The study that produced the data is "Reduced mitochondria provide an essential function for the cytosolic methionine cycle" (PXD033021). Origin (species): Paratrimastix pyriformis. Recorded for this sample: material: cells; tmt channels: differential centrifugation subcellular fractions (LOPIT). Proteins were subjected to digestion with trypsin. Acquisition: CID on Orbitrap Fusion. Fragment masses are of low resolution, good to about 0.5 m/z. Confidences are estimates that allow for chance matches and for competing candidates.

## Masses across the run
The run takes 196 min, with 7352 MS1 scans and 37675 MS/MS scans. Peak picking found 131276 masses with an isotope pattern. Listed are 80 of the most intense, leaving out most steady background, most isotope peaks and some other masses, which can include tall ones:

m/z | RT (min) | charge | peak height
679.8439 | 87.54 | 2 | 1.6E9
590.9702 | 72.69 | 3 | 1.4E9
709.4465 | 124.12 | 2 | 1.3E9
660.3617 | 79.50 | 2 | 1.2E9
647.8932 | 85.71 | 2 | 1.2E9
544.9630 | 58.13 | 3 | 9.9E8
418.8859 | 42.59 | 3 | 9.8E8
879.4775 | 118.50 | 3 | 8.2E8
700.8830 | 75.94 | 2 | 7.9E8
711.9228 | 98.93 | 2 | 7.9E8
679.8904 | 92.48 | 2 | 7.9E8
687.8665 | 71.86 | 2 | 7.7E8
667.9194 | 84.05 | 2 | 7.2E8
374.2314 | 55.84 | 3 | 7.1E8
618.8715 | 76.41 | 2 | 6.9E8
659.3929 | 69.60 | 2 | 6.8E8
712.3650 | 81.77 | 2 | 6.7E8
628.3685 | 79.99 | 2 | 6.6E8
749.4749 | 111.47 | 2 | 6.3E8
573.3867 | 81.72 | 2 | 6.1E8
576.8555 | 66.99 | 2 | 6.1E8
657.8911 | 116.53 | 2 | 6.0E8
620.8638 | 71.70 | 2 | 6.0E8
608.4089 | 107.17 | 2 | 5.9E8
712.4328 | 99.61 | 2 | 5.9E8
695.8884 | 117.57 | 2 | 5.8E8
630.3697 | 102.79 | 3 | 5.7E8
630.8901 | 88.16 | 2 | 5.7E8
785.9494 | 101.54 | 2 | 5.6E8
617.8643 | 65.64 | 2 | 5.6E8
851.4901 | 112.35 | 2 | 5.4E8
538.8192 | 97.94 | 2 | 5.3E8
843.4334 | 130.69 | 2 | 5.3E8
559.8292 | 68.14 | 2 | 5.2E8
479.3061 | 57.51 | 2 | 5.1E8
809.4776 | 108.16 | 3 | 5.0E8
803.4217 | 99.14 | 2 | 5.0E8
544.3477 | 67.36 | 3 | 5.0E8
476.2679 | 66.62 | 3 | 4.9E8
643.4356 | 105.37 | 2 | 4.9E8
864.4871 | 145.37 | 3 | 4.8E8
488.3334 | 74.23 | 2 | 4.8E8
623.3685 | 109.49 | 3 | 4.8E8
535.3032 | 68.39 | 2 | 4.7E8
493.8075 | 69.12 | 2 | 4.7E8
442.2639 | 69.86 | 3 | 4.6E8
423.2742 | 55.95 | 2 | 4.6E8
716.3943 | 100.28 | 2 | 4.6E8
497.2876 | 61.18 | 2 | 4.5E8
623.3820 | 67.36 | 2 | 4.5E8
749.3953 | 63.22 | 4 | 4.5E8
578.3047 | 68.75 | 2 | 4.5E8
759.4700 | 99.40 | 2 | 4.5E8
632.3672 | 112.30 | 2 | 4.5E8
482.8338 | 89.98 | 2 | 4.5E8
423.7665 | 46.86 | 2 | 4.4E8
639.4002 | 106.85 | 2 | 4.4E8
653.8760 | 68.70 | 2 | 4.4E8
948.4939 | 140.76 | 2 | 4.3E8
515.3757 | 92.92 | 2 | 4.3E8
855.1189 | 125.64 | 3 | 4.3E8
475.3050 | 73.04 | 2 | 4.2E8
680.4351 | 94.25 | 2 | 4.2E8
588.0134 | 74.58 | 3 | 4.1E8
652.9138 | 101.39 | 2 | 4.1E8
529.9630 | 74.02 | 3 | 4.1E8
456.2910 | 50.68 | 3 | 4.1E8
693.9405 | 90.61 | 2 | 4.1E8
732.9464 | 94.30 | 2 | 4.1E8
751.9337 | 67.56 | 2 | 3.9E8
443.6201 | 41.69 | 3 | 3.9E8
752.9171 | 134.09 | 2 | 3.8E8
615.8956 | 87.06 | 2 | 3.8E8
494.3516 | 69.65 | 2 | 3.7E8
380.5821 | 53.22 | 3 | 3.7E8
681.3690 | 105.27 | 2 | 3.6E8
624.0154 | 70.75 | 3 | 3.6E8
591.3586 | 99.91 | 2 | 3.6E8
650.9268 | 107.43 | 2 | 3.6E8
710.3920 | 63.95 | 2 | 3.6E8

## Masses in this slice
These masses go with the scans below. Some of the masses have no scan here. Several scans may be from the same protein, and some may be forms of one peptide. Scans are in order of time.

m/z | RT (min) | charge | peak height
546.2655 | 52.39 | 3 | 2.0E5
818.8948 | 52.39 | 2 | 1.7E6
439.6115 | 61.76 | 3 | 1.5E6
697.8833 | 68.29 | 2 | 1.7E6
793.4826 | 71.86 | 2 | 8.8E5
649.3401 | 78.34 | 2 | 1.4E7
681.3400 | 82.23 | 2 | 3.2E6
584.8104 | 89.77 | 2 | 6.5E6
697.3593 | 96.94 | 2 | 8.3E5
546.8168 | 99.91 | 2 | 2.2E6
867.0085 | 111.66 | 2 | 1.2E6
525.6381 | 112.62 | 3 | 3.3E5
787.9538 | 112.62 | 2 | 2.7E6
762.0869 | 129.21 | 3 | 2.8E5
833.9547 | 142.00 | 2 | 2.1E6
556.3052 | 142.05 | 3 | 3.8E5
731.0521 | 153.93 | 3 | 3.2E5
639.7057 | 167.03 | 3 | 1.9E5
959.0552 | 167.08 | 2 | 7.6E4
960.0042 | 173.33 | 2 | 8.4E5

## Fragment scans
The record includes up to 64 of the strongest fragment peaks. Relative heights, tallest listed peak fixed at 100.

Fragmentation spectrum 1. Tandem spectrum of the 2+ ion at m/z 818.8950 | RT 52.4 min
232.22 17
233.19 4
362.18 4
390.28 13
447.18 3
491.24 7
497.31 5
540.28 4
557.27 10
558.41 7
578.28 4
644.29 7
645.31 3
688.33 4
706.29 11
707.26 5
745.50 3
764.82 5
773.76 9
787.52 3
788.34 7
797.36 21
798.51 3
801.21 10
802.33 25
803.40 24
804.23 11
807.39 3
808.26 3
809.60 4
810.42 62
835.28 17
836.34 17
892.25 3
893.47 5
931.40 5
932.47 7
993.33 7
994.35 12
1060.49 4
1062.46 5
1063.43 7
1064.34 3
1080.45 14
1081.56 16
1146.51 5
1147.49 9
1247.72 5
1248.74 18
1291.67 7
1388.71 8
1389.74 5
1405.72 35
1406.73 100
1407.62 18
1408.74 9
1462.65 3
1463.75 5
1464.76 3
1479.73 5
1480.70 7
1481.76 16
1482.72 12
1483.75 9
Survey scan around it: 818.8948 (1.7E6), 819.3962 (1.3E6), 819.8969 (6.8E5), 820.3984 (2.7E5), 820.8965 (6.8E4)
Peak annotations:
- y2, 232.22
- y5, 557.27
- y6, 644.29
- y7, 745.50
- y8, 802.33
- y9, 931.40
- y11, 1146.51
- y12, 1247.72
- b1, 390.28
- b2, 491.24
- b3, 578.28
- b4, 706.29
- b5, 835.28
- b6, 892.25
- b7, 993.33
- b8, 1080.45
- b11, 1405.72
- b12, 1462.65
- y5-NH3, 540.28
- b4-H2O, 688.33
- b8-H2O, 1062.46
- b8-NH3, 1063.43
- b11-NH3, 1388.71
- a1, 362.18
- a5, 807.39
- y6 iso1, 645.31
- b4 iso1, 707.26
- b8-NH3 iso1, 1064.34
- b11-NH3 iso1, 1389.74
Candidate peptides:
1) [TMT6plex]-C[Carbamidomethyl]TSQEGTSPLDGR (0.99)

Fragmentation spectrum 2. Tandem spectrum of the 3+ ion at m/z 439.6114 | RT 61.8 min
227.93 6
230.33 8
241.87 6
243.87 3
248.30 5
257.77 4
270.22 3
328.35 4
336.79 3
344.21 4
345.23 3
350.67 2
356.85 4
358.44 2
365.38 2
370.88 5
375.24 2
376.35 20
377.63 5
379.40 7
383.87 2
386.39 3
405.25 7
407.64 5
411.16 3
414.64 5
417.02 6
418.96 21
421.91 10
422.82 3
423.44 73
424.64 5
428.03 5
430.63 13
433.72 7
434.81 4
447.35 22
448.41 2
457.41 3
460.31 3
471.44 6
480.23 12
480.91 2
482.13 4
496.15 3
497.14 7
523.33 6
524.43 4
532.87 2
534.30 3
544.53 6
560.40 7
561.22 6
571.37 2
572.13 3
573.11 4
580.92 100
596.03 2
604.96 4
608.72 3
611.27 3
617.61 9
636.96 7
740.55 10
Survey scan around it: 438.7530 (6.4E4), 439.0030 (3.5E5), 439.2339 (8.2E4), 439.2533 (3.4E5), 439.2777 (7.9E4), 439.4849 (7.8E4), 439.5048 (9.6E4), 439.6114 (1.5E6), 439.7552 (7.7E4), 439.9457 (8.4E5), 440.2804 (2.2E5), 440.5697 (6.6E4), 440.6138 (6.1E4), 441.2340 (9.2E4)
Peak annotations:
- y1, 376.35
- y2, 447.35
- y3, 560.40
- y4, 617.61
- b1, 386.39
- y2 iso1, 448.41
Candidate peptides:
1) [TMT6plex]-RQWGLAK[TMT6plex] (0.99)

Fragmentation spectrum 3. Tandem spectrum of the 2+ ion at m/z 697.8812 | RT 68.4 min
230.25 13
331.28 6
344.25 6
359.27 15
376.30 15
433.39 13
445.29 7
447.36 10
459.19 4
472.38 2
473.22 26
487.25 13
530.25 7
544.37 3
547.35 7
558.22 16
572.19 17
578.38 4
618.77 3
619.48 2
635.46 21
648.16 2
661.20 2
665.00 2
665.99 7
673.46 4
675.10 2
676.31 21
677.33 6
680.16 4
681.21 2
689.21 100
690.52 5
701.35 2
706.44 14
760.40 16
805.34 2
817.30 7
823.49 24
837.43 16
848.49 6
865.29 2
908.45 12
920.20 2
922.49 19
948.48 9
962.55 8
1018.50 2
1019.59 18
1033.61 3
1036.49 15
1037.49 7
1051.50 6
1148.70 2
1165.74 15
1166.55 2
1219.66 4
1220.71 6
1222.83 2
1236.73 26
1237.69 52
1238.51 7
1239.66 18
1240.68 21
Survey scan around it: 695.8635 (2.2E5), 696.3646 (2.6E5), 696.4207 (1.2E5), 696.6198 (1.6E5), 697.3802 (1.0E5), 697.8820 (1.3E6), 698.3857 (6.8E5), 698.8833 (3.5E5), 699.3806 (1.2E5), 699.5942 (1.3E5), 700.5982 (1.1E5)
Peak annotations:
- y1, 376.30
- y2, 447.36
- y3, 578.38
- y4, 635.46
- y5, 706.44
- y6, 837.43
- y7, 908.45
- y8, 1036.49
- b1, 359.27
- b2, 487.25
- b3, 558.22
- b5, 760.40
- b6, 817.30
- b7, 948.48
- b8, 1019.59
- y8-H2O, 1018.50
- a1, 331.28
- a3, 530.25
- prec-H2O²⁺, 689.21
- y8 iso1, 1037.49
Candidate peptides:
1) [TMT6plex]-EQAMAGMAK[TMT6plex] (0.99)

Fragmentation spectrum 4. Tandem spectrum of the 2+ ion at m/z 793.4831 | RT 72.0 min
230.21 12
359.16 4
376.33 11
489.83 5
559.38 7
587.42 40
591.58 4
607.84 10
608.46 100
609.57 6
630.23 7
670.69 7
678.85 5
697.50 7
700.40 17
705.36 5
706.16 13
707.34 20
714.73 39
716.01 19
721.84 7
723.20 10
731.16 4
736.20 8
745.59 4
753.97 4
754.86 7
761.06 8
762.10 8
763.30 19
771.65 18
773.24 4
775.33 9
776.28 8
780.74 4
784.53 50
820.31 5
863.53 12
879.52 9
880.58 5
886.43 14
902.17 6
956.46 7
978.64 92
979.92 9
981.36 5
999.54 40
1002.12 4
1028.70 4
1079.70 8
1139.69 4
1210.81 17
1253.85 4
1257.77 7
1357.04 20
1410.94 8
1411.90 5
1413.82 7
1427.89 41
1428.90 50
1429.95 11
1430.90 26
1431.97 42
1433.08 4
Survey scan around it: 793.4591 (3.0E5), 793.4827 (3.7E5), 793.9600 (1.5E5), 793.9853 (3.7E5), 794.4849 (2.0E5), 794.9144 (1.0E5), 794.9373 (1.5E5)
Peak annotations:
- y1, 376.33
- y3, 608.46
- y4, 723.20
- y5, 886.43
- y6, 999.54
- b1, 587.42
- b2, 700.40
- b3, 863.53
- b4, 978.64
- b5, 1079.70
- b6, 1210.81
- y1-NH3, 359.16
- y4-H2O, 705.36
- a1, 559.38
- prec-H2O²⁺, 784.53
- y3 iso1, 609.57
Candidate peptides:
1) [TMT6plex]-K[TMT6plex]LYDTMK[TMT6plex] (0.99)

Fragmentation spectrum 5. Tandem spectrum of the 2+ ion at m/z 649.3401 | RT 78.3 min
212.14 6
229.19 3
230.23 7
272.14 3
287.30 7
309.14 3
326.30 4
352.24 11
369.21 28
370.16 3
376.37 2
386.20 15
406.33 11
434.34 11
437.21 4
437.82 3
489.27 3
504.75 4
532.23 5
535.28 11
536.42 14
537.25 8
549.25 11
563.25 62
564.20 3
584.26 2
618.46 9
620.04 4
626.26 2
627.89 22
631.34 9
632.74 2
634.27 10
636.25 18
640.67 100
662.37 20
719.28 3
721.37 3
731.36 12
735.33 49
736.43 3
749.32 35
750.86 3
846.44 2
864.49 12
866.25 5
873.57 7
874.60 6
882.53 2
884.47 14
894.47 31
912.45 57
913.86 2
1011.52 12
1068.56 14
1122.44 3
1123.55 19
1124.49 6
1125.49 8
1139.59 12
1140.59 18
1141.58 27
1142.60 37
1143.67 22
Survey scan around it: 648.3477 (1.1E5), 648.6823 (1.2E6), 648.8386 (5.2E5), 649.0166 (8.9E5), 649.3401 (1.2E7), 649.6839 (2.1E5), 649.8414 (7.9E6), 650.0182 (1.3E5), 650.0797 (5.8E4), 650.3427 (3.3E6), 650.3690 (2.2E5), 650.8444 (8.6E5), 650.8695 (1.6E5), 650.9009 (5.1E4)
Peak annotations:
- y3, 386.20
- y4, 549.25
- y5, 636.25
- y6, 735.33
- y7, 864.49
- y8, 1011.52
- b1, 287.30
- b2, 434.34
- b3, 563.25
- b4, 662.37
- b5, 749.32
- b6, 912.45
- b8, 1123.55
- y2-NH3, 272.14
- y3-NH3, 369.21
- y4-NH3, 532.23
- y7-H2O, 846.44
- b5-H2O, 731.36
- b6-H2O, 894.47
- a2, 406.33
- a3, 535.28
- a5, 721.37
- a6, 884.47
- prec-H2O²⁺, 640.67
- y3-NH3 iso1, 370.16
- b3 iso1, 564.20
- y6 iso1, 736.43
- b8 iso1, 1124.49
Candidate peptides:
1) [TMT6plex]-GFEVSYPNR (0.99)

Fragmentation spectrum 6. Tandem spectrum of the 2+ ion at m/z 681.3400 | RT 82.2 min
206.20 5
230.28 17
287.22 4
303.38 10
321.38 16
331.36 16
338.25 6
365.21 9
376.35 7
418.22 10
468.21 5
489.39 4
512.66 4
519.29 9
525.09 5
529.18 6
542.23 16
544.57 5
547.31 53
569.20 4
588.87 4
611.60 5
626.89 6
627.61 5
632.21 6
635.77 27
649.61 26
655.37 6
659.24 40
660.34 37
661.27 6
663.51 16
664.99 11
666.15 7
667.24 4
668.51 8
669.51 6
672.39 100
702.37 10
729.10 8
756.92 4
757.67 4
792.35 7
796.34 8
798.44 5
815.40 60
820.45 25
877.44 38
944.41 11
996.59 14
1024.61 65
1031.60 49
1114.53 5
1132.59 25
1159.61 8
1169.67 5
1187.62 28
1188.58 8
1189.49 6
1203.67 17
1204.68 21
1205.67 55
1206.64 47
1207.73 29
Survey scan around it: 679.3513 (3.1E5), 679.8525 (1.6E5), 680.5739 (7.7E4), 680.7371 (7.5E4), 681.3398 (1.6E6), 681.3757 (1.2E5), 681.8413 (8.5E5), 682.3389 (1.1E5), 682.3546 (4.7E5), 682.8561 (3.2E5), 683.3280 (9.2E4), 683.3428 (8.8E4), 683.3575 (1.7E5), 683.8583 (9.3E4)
Peak annotations:
- y2, 338.25
- y4, 542.23
- y5, 702.37
- y6, 815.40
- y7, 944.41
- y8, 1031.60
- b1, 331.36
- b2, 418.22
- b3, 547.31
- b5, 820.45
- b6, 877.44
- b7, 1024.61
- b8, 1187.62
- y3-NH3, 468.21
- y6-NH3, 798.44
- b3-H2O, 529.18
- b8-H2O, 1169.67
- a1, 303.38
- a3, 519.29
- a8, 1159.61
- prec-H2O²⁺, 672.39
- b8 iso1, 1188.58
Candidate peptides:
1) [TMT6plex]-TSELC[Carbamidomethyl]GFYR (0.99)

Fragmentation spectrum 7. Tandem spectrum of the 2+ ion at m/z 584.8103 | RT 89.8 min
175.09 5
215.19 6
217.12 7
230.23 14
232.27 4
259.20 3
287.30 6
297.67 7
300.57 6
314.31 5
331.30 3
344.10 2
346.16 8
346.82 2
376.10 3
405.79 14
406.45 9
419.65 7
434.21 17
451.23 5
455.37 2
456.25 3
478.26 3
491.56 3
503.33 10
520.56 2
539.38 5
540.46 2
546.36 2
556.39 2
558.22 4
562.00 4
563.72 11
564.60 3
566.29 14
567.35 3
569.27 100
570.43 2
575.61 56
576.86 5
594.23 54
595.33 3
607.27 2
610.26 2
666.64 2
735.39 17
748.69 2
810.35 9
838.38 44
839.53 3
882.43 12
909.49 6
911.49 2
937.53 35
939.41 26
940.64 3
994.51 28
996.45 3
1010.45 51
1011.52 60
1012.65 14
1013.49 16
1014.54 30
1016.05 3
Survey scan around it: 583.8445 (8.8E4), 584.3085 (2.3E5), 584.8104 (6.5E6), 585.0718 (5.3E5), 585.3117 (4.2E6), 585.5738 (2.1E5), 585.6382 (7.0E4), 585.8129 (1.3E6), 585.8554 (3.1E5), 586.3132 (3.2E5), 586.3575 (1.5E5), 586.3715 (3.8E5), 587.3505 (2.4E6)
Peak annotations:
- y1, 175.09
- y2, 232.27
- y3, 331.30
- y4, 478.26
- y6, 735.39
- y7, 882.43
- b1, 287.30
- b2, 434.21
- b3, 594.23
- b5, 838.38
- b6, 937.53
- b7, 994.51
- y2-NH3, 215.19
- y5-NH3, 558.22
- a1, 259.20
- a3, 566.29
- a6, 909.49
- prec-H2O²⁺, 575.61
- b3 iso1, 595.33
- b5 iso1, 839.53
Candidate peptides:
1) [TMT6plex]-GFC[Carbamidomethyl]PFVGR (0.99)

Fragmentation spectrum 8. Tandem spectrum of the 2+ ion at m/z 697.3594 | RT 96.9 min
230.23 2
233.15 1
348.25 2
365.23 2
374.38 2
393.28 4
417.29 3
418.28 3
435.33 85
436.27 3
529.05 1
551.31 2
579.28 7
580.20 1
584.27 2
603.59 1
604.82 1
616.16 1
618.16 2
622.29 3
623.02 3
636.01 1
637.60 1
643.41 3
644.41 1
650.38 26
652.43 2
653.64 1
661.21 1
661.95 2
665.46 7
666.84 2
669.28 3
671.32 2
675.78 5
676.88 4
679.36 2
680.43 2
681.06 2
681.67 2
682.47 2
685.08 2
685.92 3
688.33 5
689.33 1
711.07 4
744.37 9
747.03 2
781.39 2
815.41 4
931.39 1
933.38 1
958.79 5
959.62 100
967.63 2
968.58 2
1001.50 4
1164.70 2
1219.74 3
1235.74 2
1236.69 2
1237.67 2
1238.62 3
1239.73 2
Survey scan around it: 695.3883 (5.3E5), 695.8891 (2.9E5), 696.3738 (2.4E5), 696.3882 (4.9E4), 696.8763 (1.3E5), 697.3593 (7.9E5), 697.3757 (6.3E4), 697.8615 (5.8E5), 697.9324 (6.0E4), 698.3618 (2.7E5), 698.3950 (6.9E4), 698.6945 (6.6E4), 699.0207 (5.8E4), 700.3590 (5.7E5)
Peak annotations:
- y3, 435.33
- y6, 744.37
- y7, 815.41
- y8, 1001.50
- b1, 393.28
- b2, 579.28
- b3, 650.38
- b6, 959.62
- b8, 1219.74
- y3-H2O, 417.29
- a3, 622.29
- prec-H2O²⁺, 688.33
- y3 iso1, 436.27
- b2 iso1, 580.20
Candidate peptides:
1) [TMT6plex]-YWAPPDPYR (0.99)

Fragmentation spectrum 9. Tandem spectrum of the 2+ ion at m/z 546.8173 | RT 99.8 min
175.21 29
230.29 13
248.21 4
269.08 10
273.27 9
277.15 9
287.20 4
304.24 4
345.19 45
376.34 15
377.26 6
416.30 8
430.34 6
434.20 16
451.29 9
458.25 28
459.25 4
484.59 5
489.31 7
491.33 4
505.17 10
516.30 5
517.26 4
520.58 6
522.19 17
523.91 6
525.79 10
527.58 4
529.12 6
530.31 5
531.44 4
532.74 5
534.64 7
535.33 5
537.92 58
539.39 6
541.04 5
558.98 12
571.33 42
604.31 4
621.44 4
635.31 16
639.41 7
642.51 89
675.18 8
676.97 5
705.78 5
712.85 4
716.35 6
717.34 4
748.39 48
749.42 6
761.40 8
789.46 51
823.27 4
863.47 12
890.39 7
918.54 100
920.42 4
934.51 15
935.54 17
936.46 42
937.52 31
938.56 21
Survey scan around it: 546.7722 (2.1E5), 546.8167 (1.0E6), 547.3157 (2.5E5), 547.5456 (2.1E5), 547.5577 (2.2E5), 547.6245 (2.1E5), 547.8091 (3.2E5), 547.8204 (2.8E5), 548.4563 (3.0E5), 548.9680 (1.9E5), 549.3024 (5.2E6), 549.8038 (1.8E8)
Peak annotations:
- y1, 175.21
- y2, 304.24
- y3, 451.29
- y4, 522.19
- y5, 635.31
- y6, 748.39
- b1, 345.19
- b2, 458.25
- b3, 571.33
- b4, 642.51
- b5, 789.46
- b6, 918.54
- y2-NH3, 287.20
- y3-NH3, 434.20
- y4-NH3, 505.17
- a2, 430.34
- prec-H2O²⁺, 537.92
- b2 iso1, 459.25
- y6 iso1, 749.42
Candidate peptides:
1) [TMT6plex]-DLLAFER (0.99)

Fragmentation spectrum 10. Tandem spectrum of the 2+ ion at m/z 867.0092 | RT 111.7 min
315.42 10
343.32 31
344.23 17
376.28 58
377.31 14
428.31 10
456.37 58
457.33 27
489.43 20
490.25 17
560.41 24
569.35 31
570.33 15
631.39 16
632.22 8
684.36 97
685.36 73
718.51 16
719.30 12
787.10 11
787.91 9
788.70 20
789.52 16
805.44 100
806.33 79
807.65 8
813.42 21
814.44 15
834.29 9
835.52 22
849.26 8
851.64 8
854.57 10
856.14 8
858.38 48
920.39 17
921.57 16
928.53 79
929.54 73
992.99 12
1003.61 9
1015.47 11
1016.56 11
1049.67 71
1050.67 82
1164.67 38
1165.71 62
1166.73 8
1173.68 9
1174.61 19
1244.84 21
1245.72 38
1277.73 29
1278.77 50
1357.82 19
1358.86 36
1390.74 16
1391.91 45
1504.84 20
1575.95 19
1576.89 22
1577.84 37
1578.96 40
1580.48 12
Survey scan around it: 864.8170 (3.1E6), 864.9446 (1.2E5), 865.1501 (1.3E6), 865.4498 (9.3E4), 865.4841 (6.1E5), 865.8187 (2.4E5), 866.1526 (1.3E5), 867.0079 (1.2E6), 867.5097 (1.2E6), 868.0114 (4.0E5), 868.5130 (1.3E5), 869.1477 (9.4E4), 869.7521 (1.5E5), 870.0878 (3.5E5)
Peak annotations:
- y1, 376.28
- y2, 489.43
- y3, 560.41
- y4, 631.39
- y5, 718.51
- y6, 805.44
- y8, 1049.67
- y9, 1164.67
- y10, 1277.73
- y11, 1390.74
- b1, 343.32
- b2, 456.37
- b3, 569.35
- b4, 684.36
- b5, 813.42
- b6, 928.53
- b7, 1015.47
- b9, 1173.68
- b11, 1357.82
- a2, 428.31
- prec-H2O²⁺, 858.38
- y1 iso1, 377.31
- b3 iso1, 570.33
- y4 iso1, 632.22
Candidate peptides:
1) [TMT6plex]-LLIDEDSSAAIK[TMT6plex] (0.99)

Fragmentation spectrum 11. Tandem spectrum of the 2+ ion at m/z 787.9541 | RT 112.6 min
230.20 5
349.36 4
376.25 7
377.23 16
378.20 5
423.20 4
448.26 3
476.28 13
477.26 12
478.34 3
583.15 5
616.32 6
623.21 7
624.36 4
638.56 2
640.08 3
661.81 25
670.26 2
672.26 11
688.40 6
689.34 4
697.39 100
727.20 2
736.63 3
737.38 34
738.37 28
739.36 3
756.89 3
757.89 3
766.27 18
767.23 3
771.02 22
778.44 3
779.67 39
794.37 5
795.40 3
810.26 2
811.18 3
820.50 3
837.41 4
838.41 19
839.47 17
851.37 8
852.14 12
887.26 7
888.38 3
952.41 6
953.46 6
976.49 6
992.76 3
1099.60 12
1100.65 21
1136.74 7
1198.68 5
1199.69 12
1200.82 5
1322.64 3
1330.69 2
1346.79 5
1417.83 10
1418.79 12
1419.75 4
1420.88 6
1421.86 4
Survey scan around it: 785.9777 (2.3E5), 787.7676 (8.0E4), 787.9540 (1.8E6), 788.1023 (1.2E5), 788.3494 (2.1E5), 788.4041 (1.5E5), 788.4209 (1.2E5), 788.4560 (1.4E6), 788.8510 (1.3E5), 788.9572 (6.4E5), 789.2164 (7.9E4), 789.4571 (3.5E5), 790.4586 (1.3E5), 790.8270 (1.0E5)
Peak annotations:
- y1, 376.25
- y2, 477.26
- y4, 737.38
- y6, 952.41
- y7, 1099.60
- y8, 1198.68
- b1, 377.23
- b2, 476.28
- b8, 1199.69
- a1, 349.36
- a2, 448.26
- y5 or b5, 838.41
- b1 iso1, 378.20
- y2 iso1, 478.34
- b8 iso1, 1200.82
Candidate peptides:
1) [TMT6plex]-FVFNTPYTK[TMT6plex] (0.99)

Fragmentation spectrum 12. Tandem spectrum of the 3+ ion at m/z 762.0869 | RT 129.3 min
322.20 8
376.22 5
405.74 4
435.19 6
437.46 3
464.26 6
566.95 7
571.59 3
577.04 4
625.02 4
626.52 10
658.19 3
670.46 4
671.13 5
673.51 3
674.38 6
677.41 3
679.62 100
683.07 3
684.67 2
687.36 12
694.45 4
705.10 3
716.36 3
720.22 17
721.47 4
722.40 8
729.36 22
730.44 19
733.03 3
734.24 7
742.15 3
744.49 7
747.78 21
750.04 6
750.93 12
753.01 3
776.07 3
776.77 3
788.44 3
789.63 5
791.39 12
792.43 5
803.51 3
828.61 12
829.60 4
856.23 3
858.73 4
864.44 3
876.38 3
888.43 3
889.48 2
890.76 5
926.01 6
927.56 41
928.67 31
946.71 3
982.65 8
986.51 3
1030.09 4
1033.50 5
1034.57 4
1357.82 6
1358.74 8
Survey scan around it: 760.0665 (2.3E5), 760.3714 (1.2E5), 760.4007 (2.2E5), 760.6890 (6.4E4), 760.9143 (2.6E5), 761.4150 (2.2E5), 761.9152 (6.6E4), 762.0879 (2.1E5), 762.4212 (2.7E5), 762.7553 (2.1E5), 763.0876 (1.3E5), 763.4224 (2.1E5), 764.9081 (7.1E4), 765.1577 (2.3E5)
Peak annotations:
- y2, 322.20
- y3, 435.19
- y7, 791.39
- y9, 1033.50
- y10²⁺, 566.95
- y12, 1357.82
- y12²⁺, 679.62
- b5, 729.36
- b6, 828.61
- b7, 927.56
- b10²⁺, 626.52
- b12²⁺, 747.78
- b13²⁺, 776.07
- y6-H2O, 716.36
- y13-H2O²⁺ or y13-NH3²⁺, 720.22
- y7 iso1, 792.43
- b6 iso1, 829.60
- b7 iso1, 928.67
- y9 iso1, 1034.57
Candidate peptides:
1) [TMT6plex]-QLNGSVVPQVNQGPMAIFR (0.99)

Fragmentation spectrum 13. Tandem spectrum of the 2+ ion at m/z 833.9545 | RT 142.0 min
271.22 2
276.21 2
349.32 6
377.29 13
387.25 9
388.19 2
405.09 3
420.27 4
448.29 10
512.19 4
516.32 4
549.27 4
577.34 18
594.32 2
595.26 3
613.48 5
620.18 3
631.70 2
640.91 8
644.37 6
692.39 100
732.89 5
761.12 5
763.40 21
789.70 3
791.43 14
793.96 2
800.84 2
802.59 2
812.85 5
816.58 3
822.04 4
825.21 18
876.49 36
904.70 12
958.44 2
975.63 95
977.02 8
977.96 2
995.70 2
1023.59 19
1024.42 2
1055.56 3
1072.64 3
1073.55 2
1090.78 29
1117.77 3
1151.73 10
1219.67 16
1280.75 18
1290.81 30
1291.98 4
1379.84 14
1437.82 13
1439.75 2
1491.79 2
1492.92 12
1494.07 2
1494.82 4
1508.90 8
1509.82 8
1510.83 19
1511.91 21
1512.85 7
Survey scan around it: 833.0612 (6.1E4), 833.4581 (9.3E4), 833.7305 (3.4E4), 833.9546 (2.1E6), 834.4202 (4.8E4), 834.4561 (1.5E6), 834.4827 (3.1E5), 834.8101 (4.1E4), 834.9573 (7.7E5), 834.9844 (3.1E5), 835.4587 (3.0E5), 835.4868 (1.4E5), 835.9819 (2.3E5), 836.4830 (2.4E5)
Peak annotations:
- y3, 387.25
- y4, 516.32
- y5, 644.37
- y6, 791.43
- y7, 904.70
- y8, 975.63
- y9, 1090.78
- y10, 1219.67
- y11, 1290.81
- b1, 377.29
- b2, 448.29
- b3, 577.34
- b4, 692.39
- b5, 763.40
- b6, 876.49
- b7, 1023.59
- b8, 1151.73
- b9, 1280.75
- b10, 1379.84
- b11, 1492.92
- y2-NH3, 271.22
- y9-H2O, 1072.64
- a1, 349.32
- a2, 420.27
- a3, 549.27
- prec-H2O²⁺, 825.21
- y3 iso1, 388.19
- b7 iso1, 1024.42
- y11 iso1, 1291.98
- b11 iso1, 1494.07
Candidate peptides:
1) [TMT6plex]-FAEDALFQEVLR (0.99)

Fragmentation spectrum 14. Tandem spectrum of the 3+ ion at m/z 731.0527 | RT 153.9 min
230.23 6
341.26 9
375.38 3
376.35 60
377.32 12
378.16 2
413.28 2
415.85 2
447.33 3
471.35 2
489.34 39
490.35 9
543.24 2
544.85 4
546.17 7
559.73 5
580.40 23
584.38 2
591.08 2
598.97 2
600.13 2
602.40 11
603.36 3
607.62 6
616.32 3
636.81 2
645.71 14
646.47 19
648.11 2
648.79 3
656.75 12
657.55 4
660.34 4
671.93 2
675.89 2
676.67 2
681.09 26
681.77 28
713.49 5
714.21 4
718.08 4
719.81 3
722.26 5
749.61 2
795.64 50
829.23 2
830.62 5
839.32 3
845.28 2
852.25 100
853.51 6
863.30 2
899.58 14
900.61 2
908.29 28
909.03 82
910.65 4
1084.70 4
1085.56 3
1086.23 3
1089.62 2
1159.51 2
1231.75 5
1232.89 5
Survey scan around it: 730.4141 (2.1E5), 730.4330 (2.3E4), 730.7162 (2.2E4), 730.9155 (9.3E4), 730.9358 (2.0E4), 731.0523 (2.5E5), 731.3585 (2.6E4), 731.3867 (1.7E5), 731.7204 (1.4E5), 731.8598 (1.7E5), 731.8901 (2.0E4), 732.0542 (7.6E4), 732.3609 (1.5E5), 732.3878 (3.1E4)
Peak annotations:
- y1, 376.35
- y2, 489.34
- y3, 602.40
- y5, 830.62
- y11²⁺, 718.08
- b4, 660.34
- b8²⁺, 544.85
- b9, 1159.51
- b9²⁺, 580.40
- b10²⁺, 645.71
- b11²⁺, 681.77
- b13²⁺, 795.64
- b14²⁺, 852.25
- b15²⁺, 908.29
- y4-H2O, 713.49
- b15-H2O²⁺, 899.58
- y1 iso1, 377.32
- y2 iso1, 490.35
- y3 iso1, 603.36
Candidate peptides:
1) [TMT6plex]-DEDAPAMEAMAVELLK[TMT6plex] (0.99)

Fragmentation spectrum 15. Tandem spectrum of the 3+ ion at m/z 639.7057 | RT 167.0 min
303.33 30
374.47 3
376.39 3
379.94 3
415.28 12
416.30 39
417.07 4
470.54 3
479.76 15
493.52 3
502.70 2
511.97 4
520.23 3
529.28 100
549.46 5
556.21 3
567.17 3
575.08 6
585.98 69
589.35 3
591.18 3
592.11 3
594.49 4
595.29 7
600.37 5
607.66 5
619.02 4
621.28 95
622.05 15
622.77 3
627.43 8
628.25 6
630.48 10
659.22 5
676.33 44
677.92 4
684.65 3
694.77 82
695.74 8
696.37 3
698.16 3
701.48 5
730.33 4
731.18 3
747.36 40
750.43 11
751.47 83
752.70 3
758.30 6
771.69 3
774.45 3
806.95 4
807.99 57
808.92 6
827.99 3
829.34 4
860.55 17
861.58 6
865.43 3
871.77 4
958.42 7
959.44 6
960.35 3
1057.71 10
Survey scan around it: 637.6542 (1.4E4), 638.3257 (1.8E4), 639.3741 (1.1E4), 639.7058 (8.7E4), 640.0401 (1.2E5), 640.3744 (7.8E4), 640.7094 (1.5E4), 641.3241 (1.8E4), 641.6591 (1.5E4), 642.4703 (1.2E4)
Peak annotations:
- y2, 303.33
- y3, 416.30
- y4, 529.28
- y5, 676.33
- y6, 747.36
- y7, 860.55
- b3, 600.37
- b4, 701.48
- b5, 758.30
- b6, 829.34
- b6²⁺, 415.28
- b7, 958.42
- b7²⁺, 479.76
- b8, 1057.71
- b9²⁺, 585.98
- b10²⁺, 621.28
- b11²⁺, 694.77
- b12²⁺, 751.47
- b13²⁺, 807.99
- y7 iso1, 861.58
Candidate peptides:
1) [TMT6plex]-EQITGAEVLAFLLQR (0.99)

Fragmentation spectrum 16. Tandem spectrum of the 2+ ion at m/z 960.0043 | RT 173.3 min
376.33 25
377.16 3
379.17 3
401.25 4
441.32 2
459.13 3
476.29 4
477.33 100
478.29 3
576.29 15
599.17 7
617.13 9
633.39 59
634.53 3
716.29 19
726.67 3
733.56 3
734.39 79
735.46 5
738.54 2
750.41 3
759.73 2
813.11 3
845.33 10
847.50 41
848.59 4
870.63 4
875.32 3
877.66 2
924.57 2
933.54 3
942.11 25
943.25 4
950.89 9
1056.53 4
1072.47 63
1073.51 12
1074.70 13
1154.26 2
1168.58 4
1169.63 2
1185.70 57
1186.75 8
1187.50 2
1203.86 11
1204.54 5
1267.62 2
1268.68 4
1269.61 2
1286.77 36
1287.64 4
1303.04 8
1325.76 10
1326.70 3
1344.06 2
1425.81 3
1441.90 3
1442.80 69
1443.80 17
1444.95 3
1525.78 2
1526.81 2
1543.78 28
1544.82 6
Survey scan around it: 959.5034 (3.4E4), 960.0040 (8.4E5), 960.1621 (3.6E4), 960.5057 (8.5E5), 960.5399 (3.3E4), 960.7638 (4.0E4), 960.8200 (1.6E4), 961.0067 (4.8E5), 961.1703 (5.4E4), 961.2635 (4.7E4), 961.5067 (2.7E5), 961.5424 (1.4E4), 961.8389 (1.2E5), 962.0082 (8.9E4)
Peak annotations: none made
Candidate peptides: no reliable match

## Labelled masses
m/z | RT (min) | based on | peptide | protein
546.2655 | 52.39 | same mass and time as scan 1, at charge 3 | [TMT6plex]-C[Carbamidomethyl]TSQEGTSPLDGR | 1,4-alpha-glucan branching enzyme (A0ABQ8UQU5)
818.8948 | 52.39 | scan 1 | [TMT6plex]-C[Carbamidomethyl]TSQEGTSPLDGR | 1,4-alpha-glucan branching enzyme (A0ABQ8UQU5)
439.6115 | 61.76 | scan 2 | [TMT6plex]-RQWGLAK[TMT6plex] | 1,4-alpha-glucan branching enzyme (A0ABQ8UQU5)
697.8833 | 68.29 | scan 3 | [TMT6plex]-EQAMAGMAK[TMT6plex] | Dedicator of cytokinesis protein 7 (A0ABQ8UAH6)
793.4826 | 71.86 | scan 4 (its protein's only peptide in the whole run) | [TMT6plex]-K[TMT6plex]LYDTMK[TMT6plex] | Neurofilament triplet l (A0ABQ8UR48) (rests on one peptide)
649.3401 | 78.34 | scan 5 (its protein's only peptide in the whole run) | [TMT6plex]-GFEVSYPNR | Defective in cullin neddylation protein (A0ABQ8UU55) (rests on one peptide)
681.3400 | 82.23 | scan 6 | [TMT6plex]-TSELC[Carbamidomethyl]GFYR | Aminopeptidase (A0ABQ8UIX4)
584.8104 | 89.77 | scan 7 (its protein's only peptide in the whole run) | [TMT6plex]-GFC[Carbamidomethyl]PFVGR | Signal peptidase complex catalytic subunit SEC11 (A0ABQ8UXP8) (rests on one peptide)
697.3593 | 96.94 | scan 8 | [TMT6plex]-YWAPPDPYR | 1,4-alpha-glucan branching enzyme (A0ABQ8UQU5)
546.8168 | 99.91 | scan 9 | [TMT6plex]-DLLAFER | 1,4-alpha-glucan branching enzyme (A0ABQ8UQU5)
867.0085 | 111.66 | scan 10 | [TMT6plex]-LLIDEDSSAAIK[TMT6plex] | Aminopeptidase (A0ABQ8UIX4)
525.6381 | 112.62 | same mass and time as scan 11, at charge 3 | [TMT6plex]-FVFNTPYTK[TMT6plex] | Dedicator of cytokinesis protein 7 (A0ABQ8UAH6)
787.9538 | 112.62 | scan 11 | [TMT6plex]-FVFNTPYTK[TMT6plex] | Dedicator of cytokinesis protein 7 (A0ABQ8UAH6)
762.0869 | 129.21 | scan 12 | [TMT6plex]-QLNGSVVPQVNQGPMAIFR | Dedicator of cytokinesis protein 7 (A0ABQ8UAH6)
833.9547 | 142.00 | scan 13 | [TMT6plex]-FAEDALFQEVLR | Aminopeptidase (A0ABQ8UIX4)
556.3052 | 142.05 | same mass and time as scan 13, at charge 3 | [TMT6plex]-FAEDALFQEVLR | Aminopeptidase (A0ABQ8UIX4)
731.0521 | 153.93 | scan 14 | [TMT6plex]-DEDAPAMEAMAVELLK[TMT6plex] | MYND-type domain-containing protein (A0ABQ8US87)
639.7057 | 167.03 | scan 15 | [TMT6plex]-EQITGAEVLAFLLQR | MYND-type domain-containing protein (A0ABQ8US87)
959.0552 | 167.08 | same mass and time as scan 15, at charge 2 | [TMT6plex]-EQITGAEVLAFLLQR | MYND-type domain-containing protein (A0ABQ8US87)
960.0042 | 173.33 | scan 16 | no label | -

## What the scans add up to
- Scans 1, 2, 8 and 9: 4 peptides of 1,4-alpha-glucan branching enzyme (PAPYR_4113, A0ABQ8UQU5). These scans cover residues 183-204, 584-590 and 598-604 of its 3527 residues.
- Scans 3, 11 and 12: 3 peptides of Dedicator of cytokinesis protein 7 (PAPYR_8543, A0ABQ8UAH6). These scans cover residues 1124-1132, 1233-1251 and 1350-1358 of its 1419 residues.
- Scans 6, 10 and 13: 3 peptides of Aminopeptidase (PAPYR_6119, A0ABQ8UIX4). These scans cover residues 121-129, 310-321 and 644-655 of its 973 residues.
- Scans 14 and 15: 2 peptides of MYND-type domain-containing protein (PAPYR_1952, A0ABQ8US87). These scans cover residues 55-69 and 259-274 of its 442 residues.